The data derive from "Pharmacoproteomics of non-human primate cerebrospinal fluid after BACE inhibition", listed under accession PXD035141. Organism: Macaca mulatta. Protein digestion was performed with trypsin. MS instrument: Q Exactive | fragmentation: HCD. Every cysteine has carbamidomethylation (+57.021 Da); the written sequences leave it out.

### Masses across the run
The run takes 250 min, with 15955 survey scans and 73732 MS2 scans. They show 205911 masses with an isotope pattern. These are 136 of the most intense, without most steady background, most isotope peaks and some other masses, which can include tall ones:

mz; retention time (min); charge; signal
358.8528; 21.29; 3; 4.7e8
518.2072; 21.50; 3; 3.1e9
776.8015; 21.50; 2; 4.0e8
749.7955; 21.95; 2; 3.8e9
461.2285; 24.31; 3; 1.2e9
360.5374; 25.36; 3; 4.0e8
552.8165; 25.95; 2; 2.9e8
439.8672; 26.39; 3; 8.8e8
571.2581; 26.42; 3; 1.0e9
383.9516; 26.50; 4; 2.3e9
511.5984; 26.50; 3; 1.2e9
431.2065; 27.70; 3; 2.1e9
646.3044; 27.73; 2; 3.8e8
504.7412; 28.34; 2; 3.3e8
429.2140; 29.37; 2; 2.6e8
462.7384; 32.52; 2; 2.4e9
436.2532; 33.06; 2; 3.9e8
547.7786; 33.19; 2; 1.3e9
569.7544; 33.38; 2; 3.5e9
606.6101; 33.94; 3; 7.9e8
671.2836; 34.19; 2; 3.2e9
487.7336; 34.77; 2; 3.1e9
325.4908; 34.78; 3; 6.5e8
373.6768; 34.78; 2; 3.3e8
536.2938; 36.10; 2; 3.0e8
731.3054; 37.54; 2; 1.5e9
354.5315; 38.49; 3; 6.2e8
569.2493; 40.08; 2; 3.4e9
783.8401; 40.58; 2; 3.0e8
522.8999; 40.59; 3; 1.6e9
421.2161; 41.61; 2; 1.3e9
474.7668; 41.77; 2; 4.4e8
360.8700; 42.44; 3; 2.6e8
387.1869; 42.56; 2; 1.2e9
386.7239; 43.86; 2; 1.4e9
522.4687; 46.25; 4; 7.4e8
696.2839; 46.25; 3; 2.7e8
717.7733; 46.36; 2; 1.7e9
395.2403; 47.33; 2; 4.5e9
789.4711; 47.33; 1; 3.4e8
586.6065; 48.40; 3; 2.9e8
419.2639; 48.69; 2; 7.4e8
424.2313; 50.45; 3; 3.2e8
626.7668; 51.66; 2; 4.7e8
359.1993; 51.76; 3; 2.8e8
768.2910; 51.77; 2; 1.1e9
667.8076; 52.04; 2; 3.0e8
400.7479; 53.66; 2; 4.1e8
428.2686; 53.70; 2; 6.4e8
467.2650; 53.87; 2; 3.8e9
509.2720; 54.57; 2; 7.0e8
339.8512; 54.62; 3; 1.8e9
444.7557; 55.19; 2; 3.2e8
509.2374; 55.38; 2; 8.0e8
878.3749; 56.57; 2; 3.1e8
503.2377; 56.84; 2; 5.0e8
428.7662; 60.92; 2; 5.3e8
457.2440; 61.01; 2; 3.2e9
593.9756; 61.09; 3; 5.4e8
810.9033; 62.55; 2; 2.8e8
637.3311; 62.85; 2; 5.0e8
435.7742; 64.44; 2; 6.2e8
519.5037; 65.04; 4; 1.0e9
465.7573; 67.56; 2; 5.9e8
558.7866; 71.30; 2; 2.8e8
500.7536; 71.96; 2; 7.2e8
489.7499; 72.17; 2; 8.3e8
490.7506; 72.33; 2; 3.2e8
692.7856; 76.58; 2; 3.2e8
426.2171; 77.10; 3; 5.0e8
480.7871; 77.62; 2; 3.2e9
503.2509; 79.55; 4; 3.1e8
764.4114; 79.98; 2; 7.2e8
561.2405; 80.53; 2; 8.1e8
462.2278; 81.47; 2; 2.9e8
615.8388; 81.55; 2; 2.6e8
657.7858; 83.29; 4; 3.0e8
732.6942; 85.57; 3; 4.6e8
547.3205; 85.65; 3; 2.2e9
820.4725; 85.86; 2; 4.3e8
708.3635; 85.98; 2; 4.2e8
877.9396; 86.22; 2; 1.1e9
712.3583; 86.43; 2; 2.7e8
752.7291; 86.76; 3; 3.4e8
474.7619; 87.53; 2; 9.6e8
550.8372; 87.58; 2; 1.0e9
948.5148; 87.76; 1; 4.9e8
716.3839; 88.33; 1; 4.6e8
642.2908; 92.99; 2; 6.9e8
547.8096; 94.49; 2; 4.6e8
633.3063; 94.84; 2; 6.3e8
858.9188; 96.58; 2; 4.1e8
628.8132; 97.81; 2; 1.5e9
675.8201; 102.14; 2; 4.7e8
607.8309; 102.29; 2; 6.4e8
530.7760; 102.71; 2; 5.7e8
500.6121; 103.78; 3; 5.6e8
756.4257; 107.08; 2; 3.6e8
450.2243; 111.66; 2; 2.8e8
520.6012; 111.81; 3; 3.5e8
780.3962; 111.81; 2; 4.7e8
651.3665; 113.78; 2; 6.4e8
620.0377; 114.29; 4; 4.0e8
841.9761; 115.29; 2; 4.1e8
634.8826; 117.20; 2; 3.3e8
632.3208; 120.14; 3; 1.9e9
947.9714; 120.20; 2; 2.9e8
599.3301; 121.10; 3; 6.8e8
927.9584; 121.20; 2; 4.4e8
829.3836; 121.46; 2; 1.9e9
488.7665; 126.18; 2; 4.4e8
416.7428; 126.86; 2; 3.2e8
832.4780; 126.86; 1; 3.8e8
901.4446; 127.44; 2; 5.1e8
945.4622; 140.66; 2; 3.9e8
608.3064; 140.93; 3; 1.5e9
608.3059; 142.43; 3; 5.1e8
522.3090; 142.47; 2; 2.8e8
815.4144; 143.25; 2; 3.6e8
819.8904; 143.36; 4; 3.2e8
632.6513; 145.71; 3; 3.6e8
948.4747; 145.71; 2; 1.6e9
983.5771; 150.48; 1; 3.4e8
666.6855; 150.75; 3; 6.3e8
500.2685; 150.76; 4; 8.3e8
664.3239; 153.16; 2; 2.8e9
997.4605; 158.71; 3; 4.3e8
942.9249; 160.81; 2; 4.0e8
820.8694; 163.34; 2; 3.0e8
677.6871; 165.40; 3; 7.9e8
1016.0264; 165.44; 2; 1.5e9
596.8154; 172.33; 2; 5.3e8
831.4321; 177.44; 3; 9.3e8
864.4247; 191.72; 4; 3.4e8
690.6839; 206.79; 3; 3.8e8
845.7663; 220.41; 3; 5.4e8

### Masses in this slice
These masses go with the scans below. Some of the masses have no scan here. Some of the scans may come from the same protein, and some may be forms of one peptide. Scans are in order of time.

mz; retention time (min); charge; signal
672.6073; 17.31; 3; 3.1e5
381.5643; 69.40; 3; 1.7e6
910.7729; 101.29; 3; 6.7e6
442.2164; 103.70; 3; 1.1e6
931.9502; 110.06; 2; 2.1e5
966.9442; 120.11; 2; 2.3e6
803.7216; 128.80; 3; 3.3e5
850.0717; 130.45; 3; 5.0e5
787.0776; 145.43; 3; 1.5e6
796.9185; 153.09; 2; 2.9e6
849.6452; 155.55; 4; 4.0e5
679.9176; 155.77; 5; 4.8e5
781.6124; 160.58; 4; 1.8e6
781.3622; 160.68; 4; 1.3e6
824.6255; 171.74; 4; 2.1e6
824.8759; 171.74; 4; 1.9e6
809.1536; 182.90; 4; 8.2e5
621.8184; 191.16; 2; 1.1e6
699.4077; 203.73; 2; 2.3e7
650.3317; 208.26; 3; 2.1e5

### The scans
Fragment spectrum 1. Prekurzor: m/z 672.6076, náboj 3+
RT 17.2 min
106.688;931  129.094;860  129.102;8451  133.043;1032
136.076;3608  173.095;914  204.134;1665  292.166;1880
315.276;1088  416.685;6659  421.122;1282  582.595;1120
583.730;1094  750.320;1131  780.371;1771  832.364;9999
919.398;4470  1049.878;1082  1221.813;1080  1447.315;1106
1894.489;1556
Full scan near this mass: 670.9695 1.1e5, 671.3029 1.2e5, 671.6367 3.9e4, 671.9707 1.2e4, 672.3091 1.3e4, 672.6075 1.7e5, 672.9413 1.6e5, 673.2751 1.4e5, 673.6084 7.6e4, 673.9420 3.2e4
Peak assignments: 204.134 = y2, 832.364 = y7, 416.685 = y7++, 919.398 = y8, 292.166 = b2, 129.102 = y1-H2O, 583.730 = b10-H2O++, 133.043 = Imm-C(cam), 136.076 = Imm-Y
Peptide: YKDGDQCETSPCQNEGK
Match probability: 90%
Also possible: none close
Protein: Coagulation factor X (F10, F7HM21)

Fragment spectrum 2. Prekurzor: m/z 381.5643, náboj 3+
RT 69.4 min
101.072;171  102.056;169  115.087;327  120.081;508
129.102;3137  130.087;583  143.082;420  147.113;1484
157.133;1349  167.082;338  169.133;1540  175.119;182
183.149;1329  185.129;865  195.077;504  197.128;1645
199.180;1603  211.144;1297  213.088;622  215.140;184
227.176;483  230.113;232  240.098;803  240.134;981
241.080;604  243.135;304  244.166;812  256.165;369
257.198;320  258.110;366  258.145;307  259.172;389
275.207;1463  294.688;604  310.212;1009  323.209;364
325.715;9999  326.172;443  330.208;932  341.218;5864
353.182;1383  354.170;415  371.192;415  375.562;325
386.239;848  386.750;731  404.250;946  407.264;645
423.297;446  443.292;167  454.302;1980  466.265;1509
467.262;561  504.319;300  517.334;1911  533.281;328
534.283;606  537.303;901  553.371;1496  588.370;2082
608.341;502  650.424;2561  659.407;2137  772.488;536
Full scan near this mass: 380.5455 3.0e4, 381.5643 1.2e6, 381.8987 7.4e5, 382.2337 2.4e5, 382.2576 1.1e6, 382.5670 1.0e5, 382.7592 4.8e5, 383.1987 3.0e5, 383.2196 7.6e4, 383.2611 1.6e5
Peak assignments: 147.113 = y1, 659.407 = y6, 330.208 = y6++, 772.488 = y7, 386.750 = y7++, 143.082 = b1, 256.165 = b2, 371.192 = b3, 129.102 = y1-H2O, 130.087 = y1-NH3, 353.182 = b3-H2O, 466.265 = b4-H2O, 115.087 = a1, 375.562 = p-H2O+++
Peptide: [Carbamyl]-VLDIIATINK
Match probability: 60%
Also possible: IEQELAAIKK [10%]
More than one sequence is compatible with the scan.
Protein: Beta-hexosaminidase (HEXB, A0A5F7ZGX4), if the peptide is right

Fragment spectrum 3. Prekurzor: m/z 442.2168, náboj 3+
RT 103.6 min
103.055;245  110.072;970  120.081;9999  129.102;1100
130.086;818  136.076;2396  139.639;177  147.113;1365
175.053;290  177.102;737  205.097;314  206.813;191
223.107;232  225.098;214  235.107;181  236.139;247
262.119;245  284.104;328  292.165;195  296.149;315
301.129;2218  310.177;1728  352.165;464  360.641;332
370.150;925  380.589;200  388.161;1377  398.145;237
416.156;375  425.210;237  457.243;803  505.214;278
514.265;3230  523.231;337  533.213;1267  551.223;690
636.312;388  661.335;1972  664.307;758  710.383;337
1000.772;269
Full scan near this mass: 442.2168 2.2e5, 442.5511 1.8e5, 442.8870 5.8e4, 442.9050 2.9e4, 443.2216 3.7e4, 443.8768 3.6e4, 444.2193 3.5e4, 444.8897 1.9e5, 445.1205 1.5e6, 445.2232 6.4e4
Peak assignments: 147.113 = y1, 310.177 = y2, 457.243 = y3, 514.265 = y4, 661.335 = y5, 301.129 = b2, 388.161 = b3, 551.223 = b4, 664.307 = b5, 129.102 = y1-H2O, 130.086 = y1-NH3, 292.165 = y2-H2O, 370.150 = b3-H2O, 533.213 = b4-H2O, 523.231 = a4, 636.312 = a5, 177.102 = int. FG-CO, 205.097 = int. FG, 225.098 = int. HS, 352.165 = int. FGF, 110.072 = Imm-H, 120.081 = Imm-F, 136.076 = Imm-Y
Peptide: YHSYIFGFYK
Match probability: 99%
Also possible: none close
Protein: Beta-hexosaminidase (HEXB, A0A5F7ZGX4)

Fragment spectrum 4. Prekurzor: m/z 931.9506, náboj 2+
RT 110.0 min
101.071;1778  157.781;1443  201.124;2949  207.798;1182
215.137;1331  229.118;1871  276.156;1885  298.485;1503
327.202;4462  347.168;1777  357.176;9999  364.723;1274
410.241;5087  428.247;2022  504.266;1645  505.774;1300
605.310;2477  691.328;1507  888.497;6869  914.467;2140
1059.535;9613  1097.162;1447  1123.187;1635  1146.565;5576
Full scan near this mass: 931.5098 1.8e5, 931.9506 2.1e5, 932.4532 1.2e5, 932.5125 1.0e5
Peak assignments: 347.168 = y3, 691.328 = y7, 1059.535 = y11, 1146.565 = y12, 229.118 = b2, 357.176 = b3, 201.124 = a2, 101.071 = Imm-Q
Peptide: DIQMTQSPSALSASVGDR
Match probability: 90%
Also possible: none close
Protein: Ig-like domain-containing protein (A0A5F7ZL98)

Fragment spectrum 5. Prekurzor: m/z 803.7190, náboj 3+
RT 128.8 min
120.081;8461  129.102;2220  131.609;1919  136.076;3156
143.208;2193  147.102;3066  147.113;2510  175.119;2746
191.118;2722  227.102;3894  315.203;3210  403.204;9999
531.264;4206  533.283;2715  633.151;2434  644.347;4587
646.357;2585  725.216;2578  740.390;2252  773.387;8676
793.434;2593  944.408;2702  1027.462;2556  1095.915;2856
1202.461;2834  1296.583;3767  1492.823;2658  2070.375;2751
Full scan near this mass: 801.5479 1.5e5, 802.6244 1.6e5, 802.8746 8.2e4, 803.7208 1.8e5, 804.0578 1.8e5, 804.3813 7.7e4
Peak assignments: 175.119 = y1, 403.204 = y5, 531.264 = y6, 644.347 = y7, 773.387 = y8, 533.283 = b4, 646.357 = b5, 793.434 = b6, 1296.583 = b11, 227.102 = int. PE, 120.081 = Imm-F
Peptide: RQTFIFTDGDDPELELQGGGGR picked at isotope +1
Match probability: 90%
Also possible: none close
Protein: Beta-1,3-N-acetylglucosaminyltransferase (RFNG, A0A5F8A547)

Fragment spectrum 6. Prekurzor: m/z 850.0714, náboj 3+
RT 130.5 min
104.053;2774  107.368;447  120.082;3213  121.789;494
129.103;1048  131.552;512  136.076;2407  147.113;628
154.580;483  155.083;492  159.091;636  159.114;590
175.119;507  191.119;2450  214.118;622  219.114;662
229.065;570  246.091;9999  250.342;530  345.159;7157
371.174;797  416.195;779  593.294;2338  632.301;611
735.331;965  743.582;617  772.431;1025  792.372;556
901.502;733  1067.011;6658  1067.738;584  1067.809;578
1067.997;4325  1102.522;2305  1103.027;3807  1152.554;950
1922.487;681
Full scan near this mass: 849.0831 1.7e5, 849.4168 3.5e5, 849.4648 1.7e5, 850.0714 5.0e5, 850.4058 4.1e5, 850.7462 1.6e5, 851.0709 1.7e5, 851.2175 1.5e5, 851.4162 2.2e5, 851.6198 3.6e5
Peak assignments: 147.113 = y1, 1067.011 = y18++, 1102.522 = y19++, 246.091 = b2, 345.159 = b3, 416.195 = b4, 129.103 = y1-H2O, 229.065 = b2-NH3, 214.118 = int. NV, 371.174 = int. CLP, 104.053 = Imm-M, 159.091 = Imm-W, 1103.027 = y19++ iso1
Peptide: MNVAPACLPERDWAESTLMTQK
Match probability: 60%
Also possible: none close
Protein: Coagulation factor X (F10, F7HM21), if the peptide is right

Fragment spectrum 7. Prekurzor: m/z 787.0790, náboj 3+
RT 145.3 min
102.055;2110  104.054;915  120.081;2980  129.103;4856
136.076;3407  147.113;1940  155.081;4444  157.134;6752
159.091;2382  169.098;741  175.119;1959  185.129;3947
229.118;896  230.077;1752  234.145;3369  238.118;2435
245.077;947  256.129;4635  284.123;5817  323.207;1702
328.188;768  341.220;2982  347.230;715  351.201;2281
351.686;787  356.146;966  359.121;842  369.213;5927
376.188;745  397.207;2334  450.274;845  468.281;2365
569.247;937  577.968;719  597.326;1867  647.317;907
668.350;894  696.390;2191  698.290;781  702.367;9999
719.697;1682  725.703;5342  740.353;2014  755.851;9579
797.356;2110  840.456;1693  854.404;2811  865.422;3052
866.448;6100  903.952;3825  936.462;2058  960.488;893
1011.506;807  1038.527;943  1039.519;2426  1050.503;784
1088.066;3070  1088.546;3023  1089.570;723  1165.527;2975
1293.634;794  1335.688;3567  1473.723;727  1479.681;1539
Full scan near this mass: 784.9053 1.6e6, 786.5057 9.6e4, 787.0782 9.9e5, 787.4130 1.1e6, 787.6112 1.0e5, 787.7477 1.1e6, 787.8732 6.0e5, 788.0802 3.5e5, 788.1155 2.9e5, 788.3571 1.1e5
Peak assignments: 147.113 = y1, 234.145 = y2, 347.230 = y3, 702.367 = y6, 351.686 = y6++, 865.422 = y7, 936.462 = y8, 1050.503 = y9, 1165.527 = y10, 1293.634 = y11, 647.317 = y11++, 740.353 = y12++, 854.404 = y14++, 903.952 = y15++, 960.488 = y16++, 1039.519 = y18++, 1088.066 = y19++, 725.703 = y19+++, 185.129 = b2, 129.103 = y1-H2O, 157.134 = a2, 238.118 = int. PGT-H2O, 256.129 = int. PGT, 328.188 = int. VEV, 356.146 = int. PEE, 369.213 = int. PGTI, 468.281 = int. PGTIV, 597.326 = int. PGTIVE, 102.055 = Imm-E, 136.076 = Imm-Y, 159.091 = Imm-W
Peptide: LAPGTIVEVWKDNAYPEELSK
Match probability: 99%
Also possible: none close
Protein: Beta-hexosaminidase (HEXB, A0A5F7ZGX4)

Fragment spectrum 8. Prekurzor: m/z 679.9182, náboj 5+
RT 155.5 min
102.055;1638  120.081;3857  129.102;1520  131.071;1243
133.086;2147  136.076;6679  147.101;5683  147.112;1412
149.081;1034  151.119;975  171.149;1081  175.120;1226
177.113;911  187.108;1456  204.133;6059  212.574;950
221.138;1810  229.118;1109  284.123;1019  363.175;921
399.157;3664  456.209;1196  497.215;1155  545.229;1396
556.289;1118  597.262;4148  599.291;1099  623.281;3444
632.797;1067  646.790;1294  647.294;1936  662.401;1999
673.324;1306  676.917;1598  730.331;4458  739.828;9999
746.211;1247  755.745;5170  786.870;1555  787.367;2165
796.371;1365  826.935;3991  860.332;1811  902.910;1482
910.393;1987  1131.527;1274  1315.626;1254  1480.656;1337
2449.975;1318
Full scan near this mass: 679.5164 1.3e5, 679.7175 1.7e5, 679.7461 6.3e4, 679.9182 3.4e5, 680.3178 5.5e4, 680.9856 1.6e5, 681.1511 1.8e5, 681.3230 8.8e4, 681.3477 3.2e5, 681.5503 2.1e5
Peak assignments: 147.112 = y1, 204.133 = y2, 1131.527 = y9, 623.281 = y10++, 730.331 = y12++, 786.870 = y13++, 399.157 = b6++, 910.393 = b7, 597.262 = b10++, 646.790 = b11++, 739.828 = b13++, 796.371 = b14++, 129.102 = y1-H2O, 187.108 = y2-NH3, 787.367 = b14-H2O++, 902.910 = b16-NH3++, 229.118 = int. DL, 284.123 = int. PEG, 102.055 = Imm-E, 120.081 = Imm-F, 647.294 = b11++ iso1
Peptide: DRNCHNLPEGVADLTEIDVNVQDHFWDGK picked at isotope +2
Match probability: 90%
Also possible: none close
Protein: a variant or close relative of Stimulator of chondrosis 1 (F6PPY8)

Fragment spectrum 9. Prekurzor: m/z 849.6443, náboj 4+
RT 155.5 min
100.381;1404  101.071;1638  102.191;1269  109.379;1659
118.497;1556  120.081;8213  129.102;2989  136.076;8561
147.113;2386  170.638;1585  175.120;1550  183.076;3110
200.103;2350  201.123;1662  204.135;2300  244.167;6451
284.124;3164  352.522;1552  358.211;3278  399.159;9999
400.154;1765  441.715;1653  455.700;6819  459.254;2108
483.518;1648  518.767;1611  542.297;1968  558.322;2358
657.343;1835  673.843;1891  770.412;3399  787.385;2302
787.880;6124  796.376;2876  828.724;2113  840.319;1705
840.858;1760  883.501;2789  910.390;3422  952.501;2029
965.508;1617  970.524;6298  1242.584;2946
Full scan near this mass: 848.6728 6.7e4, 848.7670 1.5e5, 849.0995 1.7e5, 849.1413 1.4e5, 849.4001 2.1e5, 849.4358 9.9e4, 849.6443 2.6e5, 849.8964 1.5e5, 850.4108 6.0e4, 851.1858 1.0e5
Peak assignments: 147.113 = y1, 204.135 = y2, 1242.584 = y22++, 828.724 = y22+++, 399.159 = b6++, 910.390 = b7, 455.700 = b7++, 796.376 = b14++, 129.102 = y1-H2O, 284.124 = int. PEG, 101.071 = Imm-Q, 120.081 = Imm-F
Peptide: DRNCHNLPEGVADLTEIDVNVQDHFWDGK picked at isotope +2
Match probability: 60%
Also possible: none close
Protein: a variant or close relative of Stimulator of chondrosis 1 (F6PPY8), if the peptide is right

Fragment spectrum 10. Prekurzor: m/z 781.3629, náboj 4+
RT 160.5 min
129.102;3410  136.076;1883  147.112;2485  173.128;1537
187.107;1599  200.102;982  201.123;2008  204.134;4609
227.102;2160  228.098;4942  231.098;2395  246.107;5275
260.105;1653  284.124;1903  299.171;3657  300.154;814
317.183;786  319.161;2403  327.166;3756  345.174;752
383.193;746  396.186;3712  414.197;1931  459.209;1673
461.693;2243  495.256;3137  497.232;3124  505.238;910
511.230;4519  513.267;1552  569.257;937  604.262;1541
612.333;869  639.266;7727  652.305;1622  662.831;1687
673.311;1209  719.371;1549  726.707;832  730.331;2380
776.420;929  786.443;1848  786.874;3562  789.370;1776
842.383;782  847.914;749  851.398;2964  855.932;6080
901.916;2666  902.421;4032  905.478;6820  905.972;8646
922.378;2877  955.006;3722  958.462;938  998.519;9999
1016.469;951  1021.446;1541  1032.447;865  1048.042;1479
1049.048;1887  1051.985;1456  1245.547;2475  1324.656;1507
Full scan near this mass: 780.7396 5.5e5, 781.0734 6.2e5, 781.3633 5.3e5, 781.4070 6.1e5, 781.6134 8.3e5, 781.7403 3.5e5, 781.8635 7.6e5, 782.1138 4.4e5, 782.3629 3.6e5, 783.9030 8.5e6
Peak assignments: 147.112 = y1, 204.134 = y2, 319.161 = y3, 505.238 = y4, 652.305 = y5, 789.370 = y6, 1032.447 = y8, 1245.547 = y10, 730.331 = y12++, 786.874 = y13++, 851.398 = y14++, 901.916 = y15++, 958.462 = y16++, 639.266 = b5, 922.378 = b8, 461.693 = b8++, 1021.446 = b9, 511.230 = b9++, 604.262 = b11++, 129.102 = y1-H2O, 187.107 = y2-NH3, 842.383 = y14-H2O++, 284.124 = int. PEG, 300.154 = int. ADL, 383.193 = int. PEGV, 459.209 = int. DLTE, 569.257 = int. PEGVAD, 902.421 = y15++ iso1
Peptide: NCHNLPEGVADLTEIDVNVQDHFWDGK
Match probability: 99%
Also possible: none close
Protein: Stimulator of chondrosis 1 (F6PPY8)

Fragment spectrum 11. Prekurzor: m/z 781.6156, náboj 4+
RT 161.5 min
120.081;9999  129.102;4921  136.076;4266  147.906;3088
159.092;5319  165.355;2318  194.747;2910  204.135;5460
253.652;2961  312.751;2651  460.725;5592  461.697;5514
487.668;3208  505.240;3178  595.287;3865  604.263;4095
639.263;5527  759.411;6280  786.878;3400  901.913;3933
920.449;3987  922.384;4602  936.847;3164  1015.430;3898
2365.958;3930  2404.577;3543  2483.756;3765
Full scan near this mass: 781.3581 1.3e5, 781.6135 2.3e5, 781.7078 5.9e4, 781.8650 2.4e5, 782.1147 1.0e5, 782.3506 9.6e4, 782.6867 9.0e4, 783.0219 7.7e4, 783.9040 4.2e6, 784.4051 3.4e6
Peak assignments: 204.135 = y2, 505.240 = y4, 786.878 = y13++, 901.913 = y15++, 639.263 = b5, 922.384 = b8, 461.697 = b8++, 604.263 = b11++, 129.102 = y1-H2O, 1015.430 = y8-NH3, 120.081 = Imm-F, 159.092 = Imm-W
Peptide: NCHNLPEGVADLTEIDVNVQDHFWDGK picked at isotope +1
Match probability: 90%
Also possible: none close
Protein: Stimulator of chondrosis 1 (F6PPY8)

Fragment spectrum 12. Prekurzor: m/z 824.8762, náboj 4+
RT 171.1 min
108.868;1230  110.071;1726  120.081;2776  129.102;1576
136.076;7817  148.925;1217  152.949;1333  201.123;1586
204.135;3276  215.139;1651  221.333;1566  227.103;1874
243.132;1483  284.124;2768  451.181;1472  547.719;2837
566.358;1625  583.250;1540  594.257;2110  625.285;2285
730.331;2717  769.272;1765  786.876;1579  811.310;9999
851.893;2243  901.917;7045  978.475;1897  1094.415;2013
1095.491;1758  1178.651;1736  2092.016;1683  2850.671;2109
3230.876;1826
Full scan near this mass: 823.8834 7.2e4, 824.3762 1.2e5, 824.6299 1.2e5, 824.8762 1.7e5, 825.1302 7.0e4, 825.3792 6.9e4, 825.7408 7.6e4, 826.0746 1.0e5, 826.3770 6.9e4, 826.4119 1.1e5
Peak assignments: 204.135 = y2, 730.331 = y12++, 786.876 = y13++, 901.917 = y15++, 811.310 = b7, 1094.415 = b10, 547.719 = b10++, 129.102 = y1-H2O, 215.139 = int. LT, 227.103 = int. PE, 243.132 = int. EI, 284.124 = int. PEG, 110.071 = Imm-H, 120.081 = Imm-F
Peptide: DGNCHNLPEGVADLTEIDVNVQDHFWDGK picked at isotope +2
Match probability: 60%
Also possible: none close
Protein: Stimulator of chondrosis 1 (F6PPY8), if the peptide is right

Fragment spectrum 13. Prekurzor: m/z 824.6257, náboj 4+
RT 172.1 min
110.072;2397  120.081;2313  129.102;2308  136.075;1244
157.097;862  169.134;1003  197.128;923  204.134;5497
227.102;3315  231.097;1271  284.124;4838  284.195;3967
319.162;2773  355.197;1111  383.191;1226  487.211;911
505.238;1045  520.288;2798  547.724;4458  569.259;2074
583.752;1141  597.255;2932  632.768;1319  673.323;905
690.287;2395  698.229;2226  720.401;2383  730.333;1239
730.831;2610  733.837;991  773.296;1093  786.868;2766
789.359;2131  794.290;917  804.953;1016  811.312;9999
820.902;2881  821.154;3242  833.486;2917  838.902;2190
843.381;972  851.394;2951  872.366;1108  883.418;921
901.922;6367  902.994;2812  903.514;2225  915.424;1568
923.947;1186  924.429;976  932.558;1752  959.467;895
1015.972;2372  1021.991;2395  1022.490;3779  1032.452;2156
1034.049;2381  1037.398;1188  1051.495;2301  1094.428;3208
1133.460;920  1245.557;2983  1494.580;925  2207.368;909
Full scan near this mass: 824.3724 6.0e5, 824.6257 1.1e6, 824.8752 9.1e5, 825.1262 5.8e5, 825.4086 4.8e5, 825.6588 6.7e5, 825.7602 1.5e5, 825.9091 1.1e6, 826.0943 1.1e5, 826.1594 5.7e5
Peak assignments: 204.134 = y2, 319.162 = y3, 505.238 = y4, 789.359 = y6, 1032.452 = y8, 1245.557 = y10, 730.333 = y12++, 786.868 = y13++, 851.394 = y14++, 901.922 = y15++, 1015.972 = y17++, 1051.495 = y18++, 698.229 = b6, 811.312 = b7, 1037.398 = b9, 1094.428 = b10, 547.724 = b10++, 597.255 = b11++, 632.768 = b12++, 690.287 = b13++, 129.102 = y1-H2O, 794.290 = b7-NH3, 157.097 = int. GV, 227.102 = int. PE, 231.097 = int. TE, 284.124 = int. PEG, 383.191 = int. PEGV, 569.259 = int. PEGVAD, 110.072 = Imm-H, 120.081 = Imm-F, 730.831 = y12++ iso1
Peptide: DGNCHNLPEGVADLTEIDVNVQDHFWDGK picked at isotope +1
Match probability: 99%
Also possible: none close
Protein: Stimulator of chondrosis 1 (F6PPY8)

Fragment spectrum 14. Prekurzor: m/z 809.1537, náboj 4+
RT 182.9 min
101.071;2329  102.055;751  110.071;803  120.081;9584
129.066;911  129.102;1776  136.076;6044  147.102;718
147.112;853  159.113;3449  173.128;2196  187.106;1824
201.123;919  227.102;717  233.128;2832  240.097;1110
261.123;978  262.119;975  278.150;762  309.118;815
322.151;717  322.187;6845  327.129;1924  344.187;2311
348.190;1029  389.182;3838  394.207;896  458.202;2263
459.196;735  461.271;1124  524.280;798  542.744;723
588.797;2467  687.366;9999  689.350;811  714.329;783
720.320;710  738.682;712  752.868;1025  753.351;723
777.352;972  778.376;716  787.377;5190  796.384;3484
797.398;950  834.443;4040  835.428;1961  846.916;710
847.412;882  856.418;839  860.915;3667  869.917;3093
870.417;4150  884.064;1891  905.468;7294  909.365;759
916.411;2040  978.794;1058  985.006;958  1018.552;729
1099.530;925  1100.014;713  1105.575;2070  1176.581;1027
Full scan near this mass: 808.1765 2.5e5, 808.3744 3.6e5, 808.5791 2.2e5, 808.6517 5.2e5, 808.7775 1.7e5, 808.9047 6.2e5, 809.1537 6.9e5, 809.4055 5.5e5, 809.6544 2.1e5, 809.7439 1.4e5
Peak assignments: 147.112 = y1, 348.190 = y3, 461.271 = y4, 687.366 = y6, 344.187 = y6++, 834.443 = y7, 905.468 = y8, 1018.552 = y9, 1105.575 = y10, 262.119 = b2, 797.398 = b6, 524.280 = b8++, 752.868 = b12++, 796.384 = b13++, 869.917 = b14++, 738.682 = b18+++, 129.102 = y1-H2O, 787.377 = b13-H2O++, 860.915 = b14-H2O++, 173.128 = int. SI-CO, 201.123 = int. SI, 227.102 = int. PE, 233.128 = int. PY-CO, 261.123 = int. PY, 389.182 = int. PYQ, 101.071 = Imm-Q, 102.055 = Imm-E, 110.071 = Imm-H, 120.081 = Imm-F, 136.076 = Imm-Y, 870.417 = b14++ iso1
Peptide: FNVLHWHIVDDQSFPYQSIAFPELSNK picked at isotope +2
Match probability: 98%
Also possible: none close
Protein: Beta-hexosaminidase (HEXB, A0A5F7ZGX4)

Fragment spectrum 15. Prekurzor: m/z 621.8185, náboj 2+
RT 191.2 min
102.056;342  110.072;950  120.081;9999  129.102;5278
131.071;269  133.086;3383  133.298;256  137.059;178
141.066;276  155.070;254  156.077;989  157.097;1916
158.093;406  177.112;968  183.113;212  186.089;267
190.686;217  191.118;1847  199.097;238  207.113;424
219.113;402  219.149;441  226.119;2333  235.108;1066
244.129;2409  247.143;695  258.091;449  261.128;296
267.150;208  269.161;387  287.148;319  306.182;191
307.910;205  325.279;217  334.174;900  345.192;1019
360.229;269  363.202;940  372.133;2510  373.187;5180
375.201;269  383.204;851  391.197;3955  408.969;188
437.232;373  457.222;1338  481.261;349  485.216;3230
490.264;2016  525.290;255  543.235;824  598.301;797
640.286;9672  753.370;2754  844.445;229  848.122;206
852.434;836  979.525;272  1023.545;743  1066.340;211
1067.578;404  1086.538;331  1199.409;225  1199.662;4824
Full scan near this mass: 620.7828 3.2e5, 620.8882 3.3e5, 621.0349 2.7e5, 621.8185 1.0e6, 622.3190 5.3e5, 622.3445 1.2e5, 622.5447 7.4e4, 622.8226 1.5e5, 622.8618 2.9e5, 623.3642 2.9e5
Peak assignments: 156.077 = y1, 269.161 = y2, 383.204 = y3, 543.235 = y4, 640.286 = y5, 753.370 = y6, 852.434 = y7, 1086.538 = y9, 157.097 = b1, 244.129 = b2, 391.197 = b3, 490.264 = b4, 226.119 = b2-H2O, 373.187 = b3-H2O, 129.102 = a1, 363.202 = a3, 207.113 = int. SF-CO, 219.149 = int. FV-CO, 235.108 = int. SF, 247.143 = int. FV, 258.091 = int. PC, 334.174 = int. SFV, 360.229 = int. FVI, 372.133 = int. PCN, 485.216 = int. IPCN, 110.072 = Imm-H, 120.081 = Imm-F
Peptide: [Carbamyl]-ISFVIPCNIH
Match probability: 90%
Also possible: none close
Protein: Stimulator of chondrosis 1 (F6PPY8)

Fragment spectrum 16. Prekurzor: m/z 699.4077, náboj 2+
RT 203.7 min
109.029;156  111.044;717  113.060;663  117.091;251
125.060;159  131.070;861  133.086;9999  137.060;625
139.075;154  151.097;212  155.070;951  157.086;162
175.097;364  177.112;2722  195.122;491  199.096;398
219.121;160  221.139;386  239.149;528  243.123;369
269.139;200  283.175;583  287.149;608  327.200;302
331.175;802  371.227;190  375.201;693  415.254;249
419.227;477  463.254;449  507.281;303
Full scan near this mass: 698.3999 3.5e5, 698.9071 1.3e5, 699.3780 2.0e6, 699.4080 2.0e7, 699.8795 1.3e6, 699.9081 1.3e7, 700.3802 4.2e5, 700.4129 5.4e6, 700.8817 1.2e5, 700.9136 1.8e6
Peak assignments: nothing assigned
Peptide: unknown

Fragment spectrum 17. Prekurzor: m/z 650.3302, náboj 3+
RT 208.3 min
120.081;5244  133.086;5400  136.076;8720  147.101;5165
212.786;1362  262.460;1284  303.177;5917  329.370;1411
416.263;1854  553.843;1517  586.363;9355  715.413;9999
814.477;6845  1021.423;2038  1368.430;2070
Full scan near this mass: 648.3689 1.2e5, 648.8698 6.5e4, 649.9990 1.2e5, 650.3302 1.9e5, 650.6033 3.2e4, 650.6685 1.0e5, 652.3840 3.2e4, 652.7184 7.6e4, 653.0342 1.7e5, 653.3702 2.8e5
Peak assignments: 303.177 = y3, 416.263 = y4, 586.363 = y6, 715.413 = y7, 814.477 = y8, 1021.423 = b9, 136.076 = Imm-Y
Peptide: LPDDCTVGYIVEGLLGAR picked at isotope +1
Match probability: 90%
Also possible: none close
Protein: Beta-1,3-N-acetylglucosaminyltransferase (RFNG, A0A5F8A547)

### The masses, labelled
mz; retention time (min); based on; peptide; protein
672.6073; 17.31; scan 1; YKDGDQCETSPCQNEGK; F10
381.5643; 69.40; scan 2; [Carbamyl]-VLDIIATINK (uncertain); HEXB, if the peptide is right
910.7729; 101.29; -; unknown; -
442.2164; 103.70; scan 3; YHSYIFGFYK; HEXB
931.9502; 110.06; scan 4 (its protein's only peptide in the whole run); DIQMTQSPSALSASVGDR; Ig-like domain-containing protein (A0A5F7ZL98) (rests on one peptide)
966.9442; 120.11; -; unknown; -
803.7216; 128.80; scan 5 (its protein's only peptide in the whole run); RQTFIFTDGDDPELELQGGGGR picked at isotope +1; RFNG (rests on one peptide)
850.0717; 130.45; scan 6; MNVAPACLPERDWAESTLMTQK (uncertain); F10, if the peptide is right
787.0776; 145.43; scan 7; LAPGTIVEVWKDNAYPEELSK; HEXB
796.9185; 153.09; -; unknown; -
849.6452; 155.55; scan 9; DRNCHNLPEGVADLTEIDVNVQDHFWDGK picked at isotope +2 (uncertain); a variant or close relative of Stimulator of chondrosis 1 (F6PPY8), if the peptide is right
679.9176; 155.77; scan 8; DRNCHNLPEGVADLTEIDVNVQDHFWDGK picked at isotope +2; a variant or close relative of Stimulator of chondrosis 1 (F6PPY8)
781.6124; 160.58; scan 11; NCHNLPEGVADLTEIDVNVQDHFWDGK picked at isotope +1; Stimulator of chondrosis 1 (F6PPY8)
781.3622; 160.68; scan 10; NCHNLPEGVADLTEIDVNVQDHFWDGK; Stimulator of chondrosis 1 (F6PPY8)
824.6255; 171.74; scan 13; DGNCHNLPEGVADLTEIDVNVQDHFWDGK picked at isotope +1; Stimulator of chondrosis 1 (F6PPY8)
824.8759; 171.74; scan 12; DGNCHNLPEGVADLTEIDVNVQDHFWDGK picked at isotope +2 (uncertain); Stimulator of chondrosis 1 (F6PPY8), if the peptide is right
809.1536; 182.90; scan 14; FNVLHWHIVDDQSFPYQSIAFPELSNK picked at isotope +2; HEXB
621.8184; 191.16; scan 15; [Carbamyl]-ISFVIPCNIH; Stimulator of chondrosis 1 (F6PPY8)
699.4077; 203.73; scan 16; likely an ethoxylated polymer, in a series with steps of C2H4O; -
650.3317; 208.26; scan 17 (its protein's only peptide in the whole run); LPDDCTVGYIVEGLLGAR picked at isotope +1; RFNG (rests on one peptide)

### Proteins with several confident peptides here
- Scans 3, 7 and 14: 3 peptides of Beta-hexosaminidase (HEXB, A0A5F7ZGX4). These scans cover residues 101-110, 232-258 and 416-436 of its 557 residues. Scan 2 may belong here too.
- Scans 5 and 17: 2 peptides of Beta-1,3-N-acetylglucosaminyltransferase (RFNG, A0A5F8A547). These scans cover residues 88-109 and 235-252 of its 332 residues.
- Scans 8, 10, 11, 13 and 15: 4 peptides of Stimulator of chondrosis 1 (F6PPY8) or of its close relatives. Scans 9 and 12 may belong here too.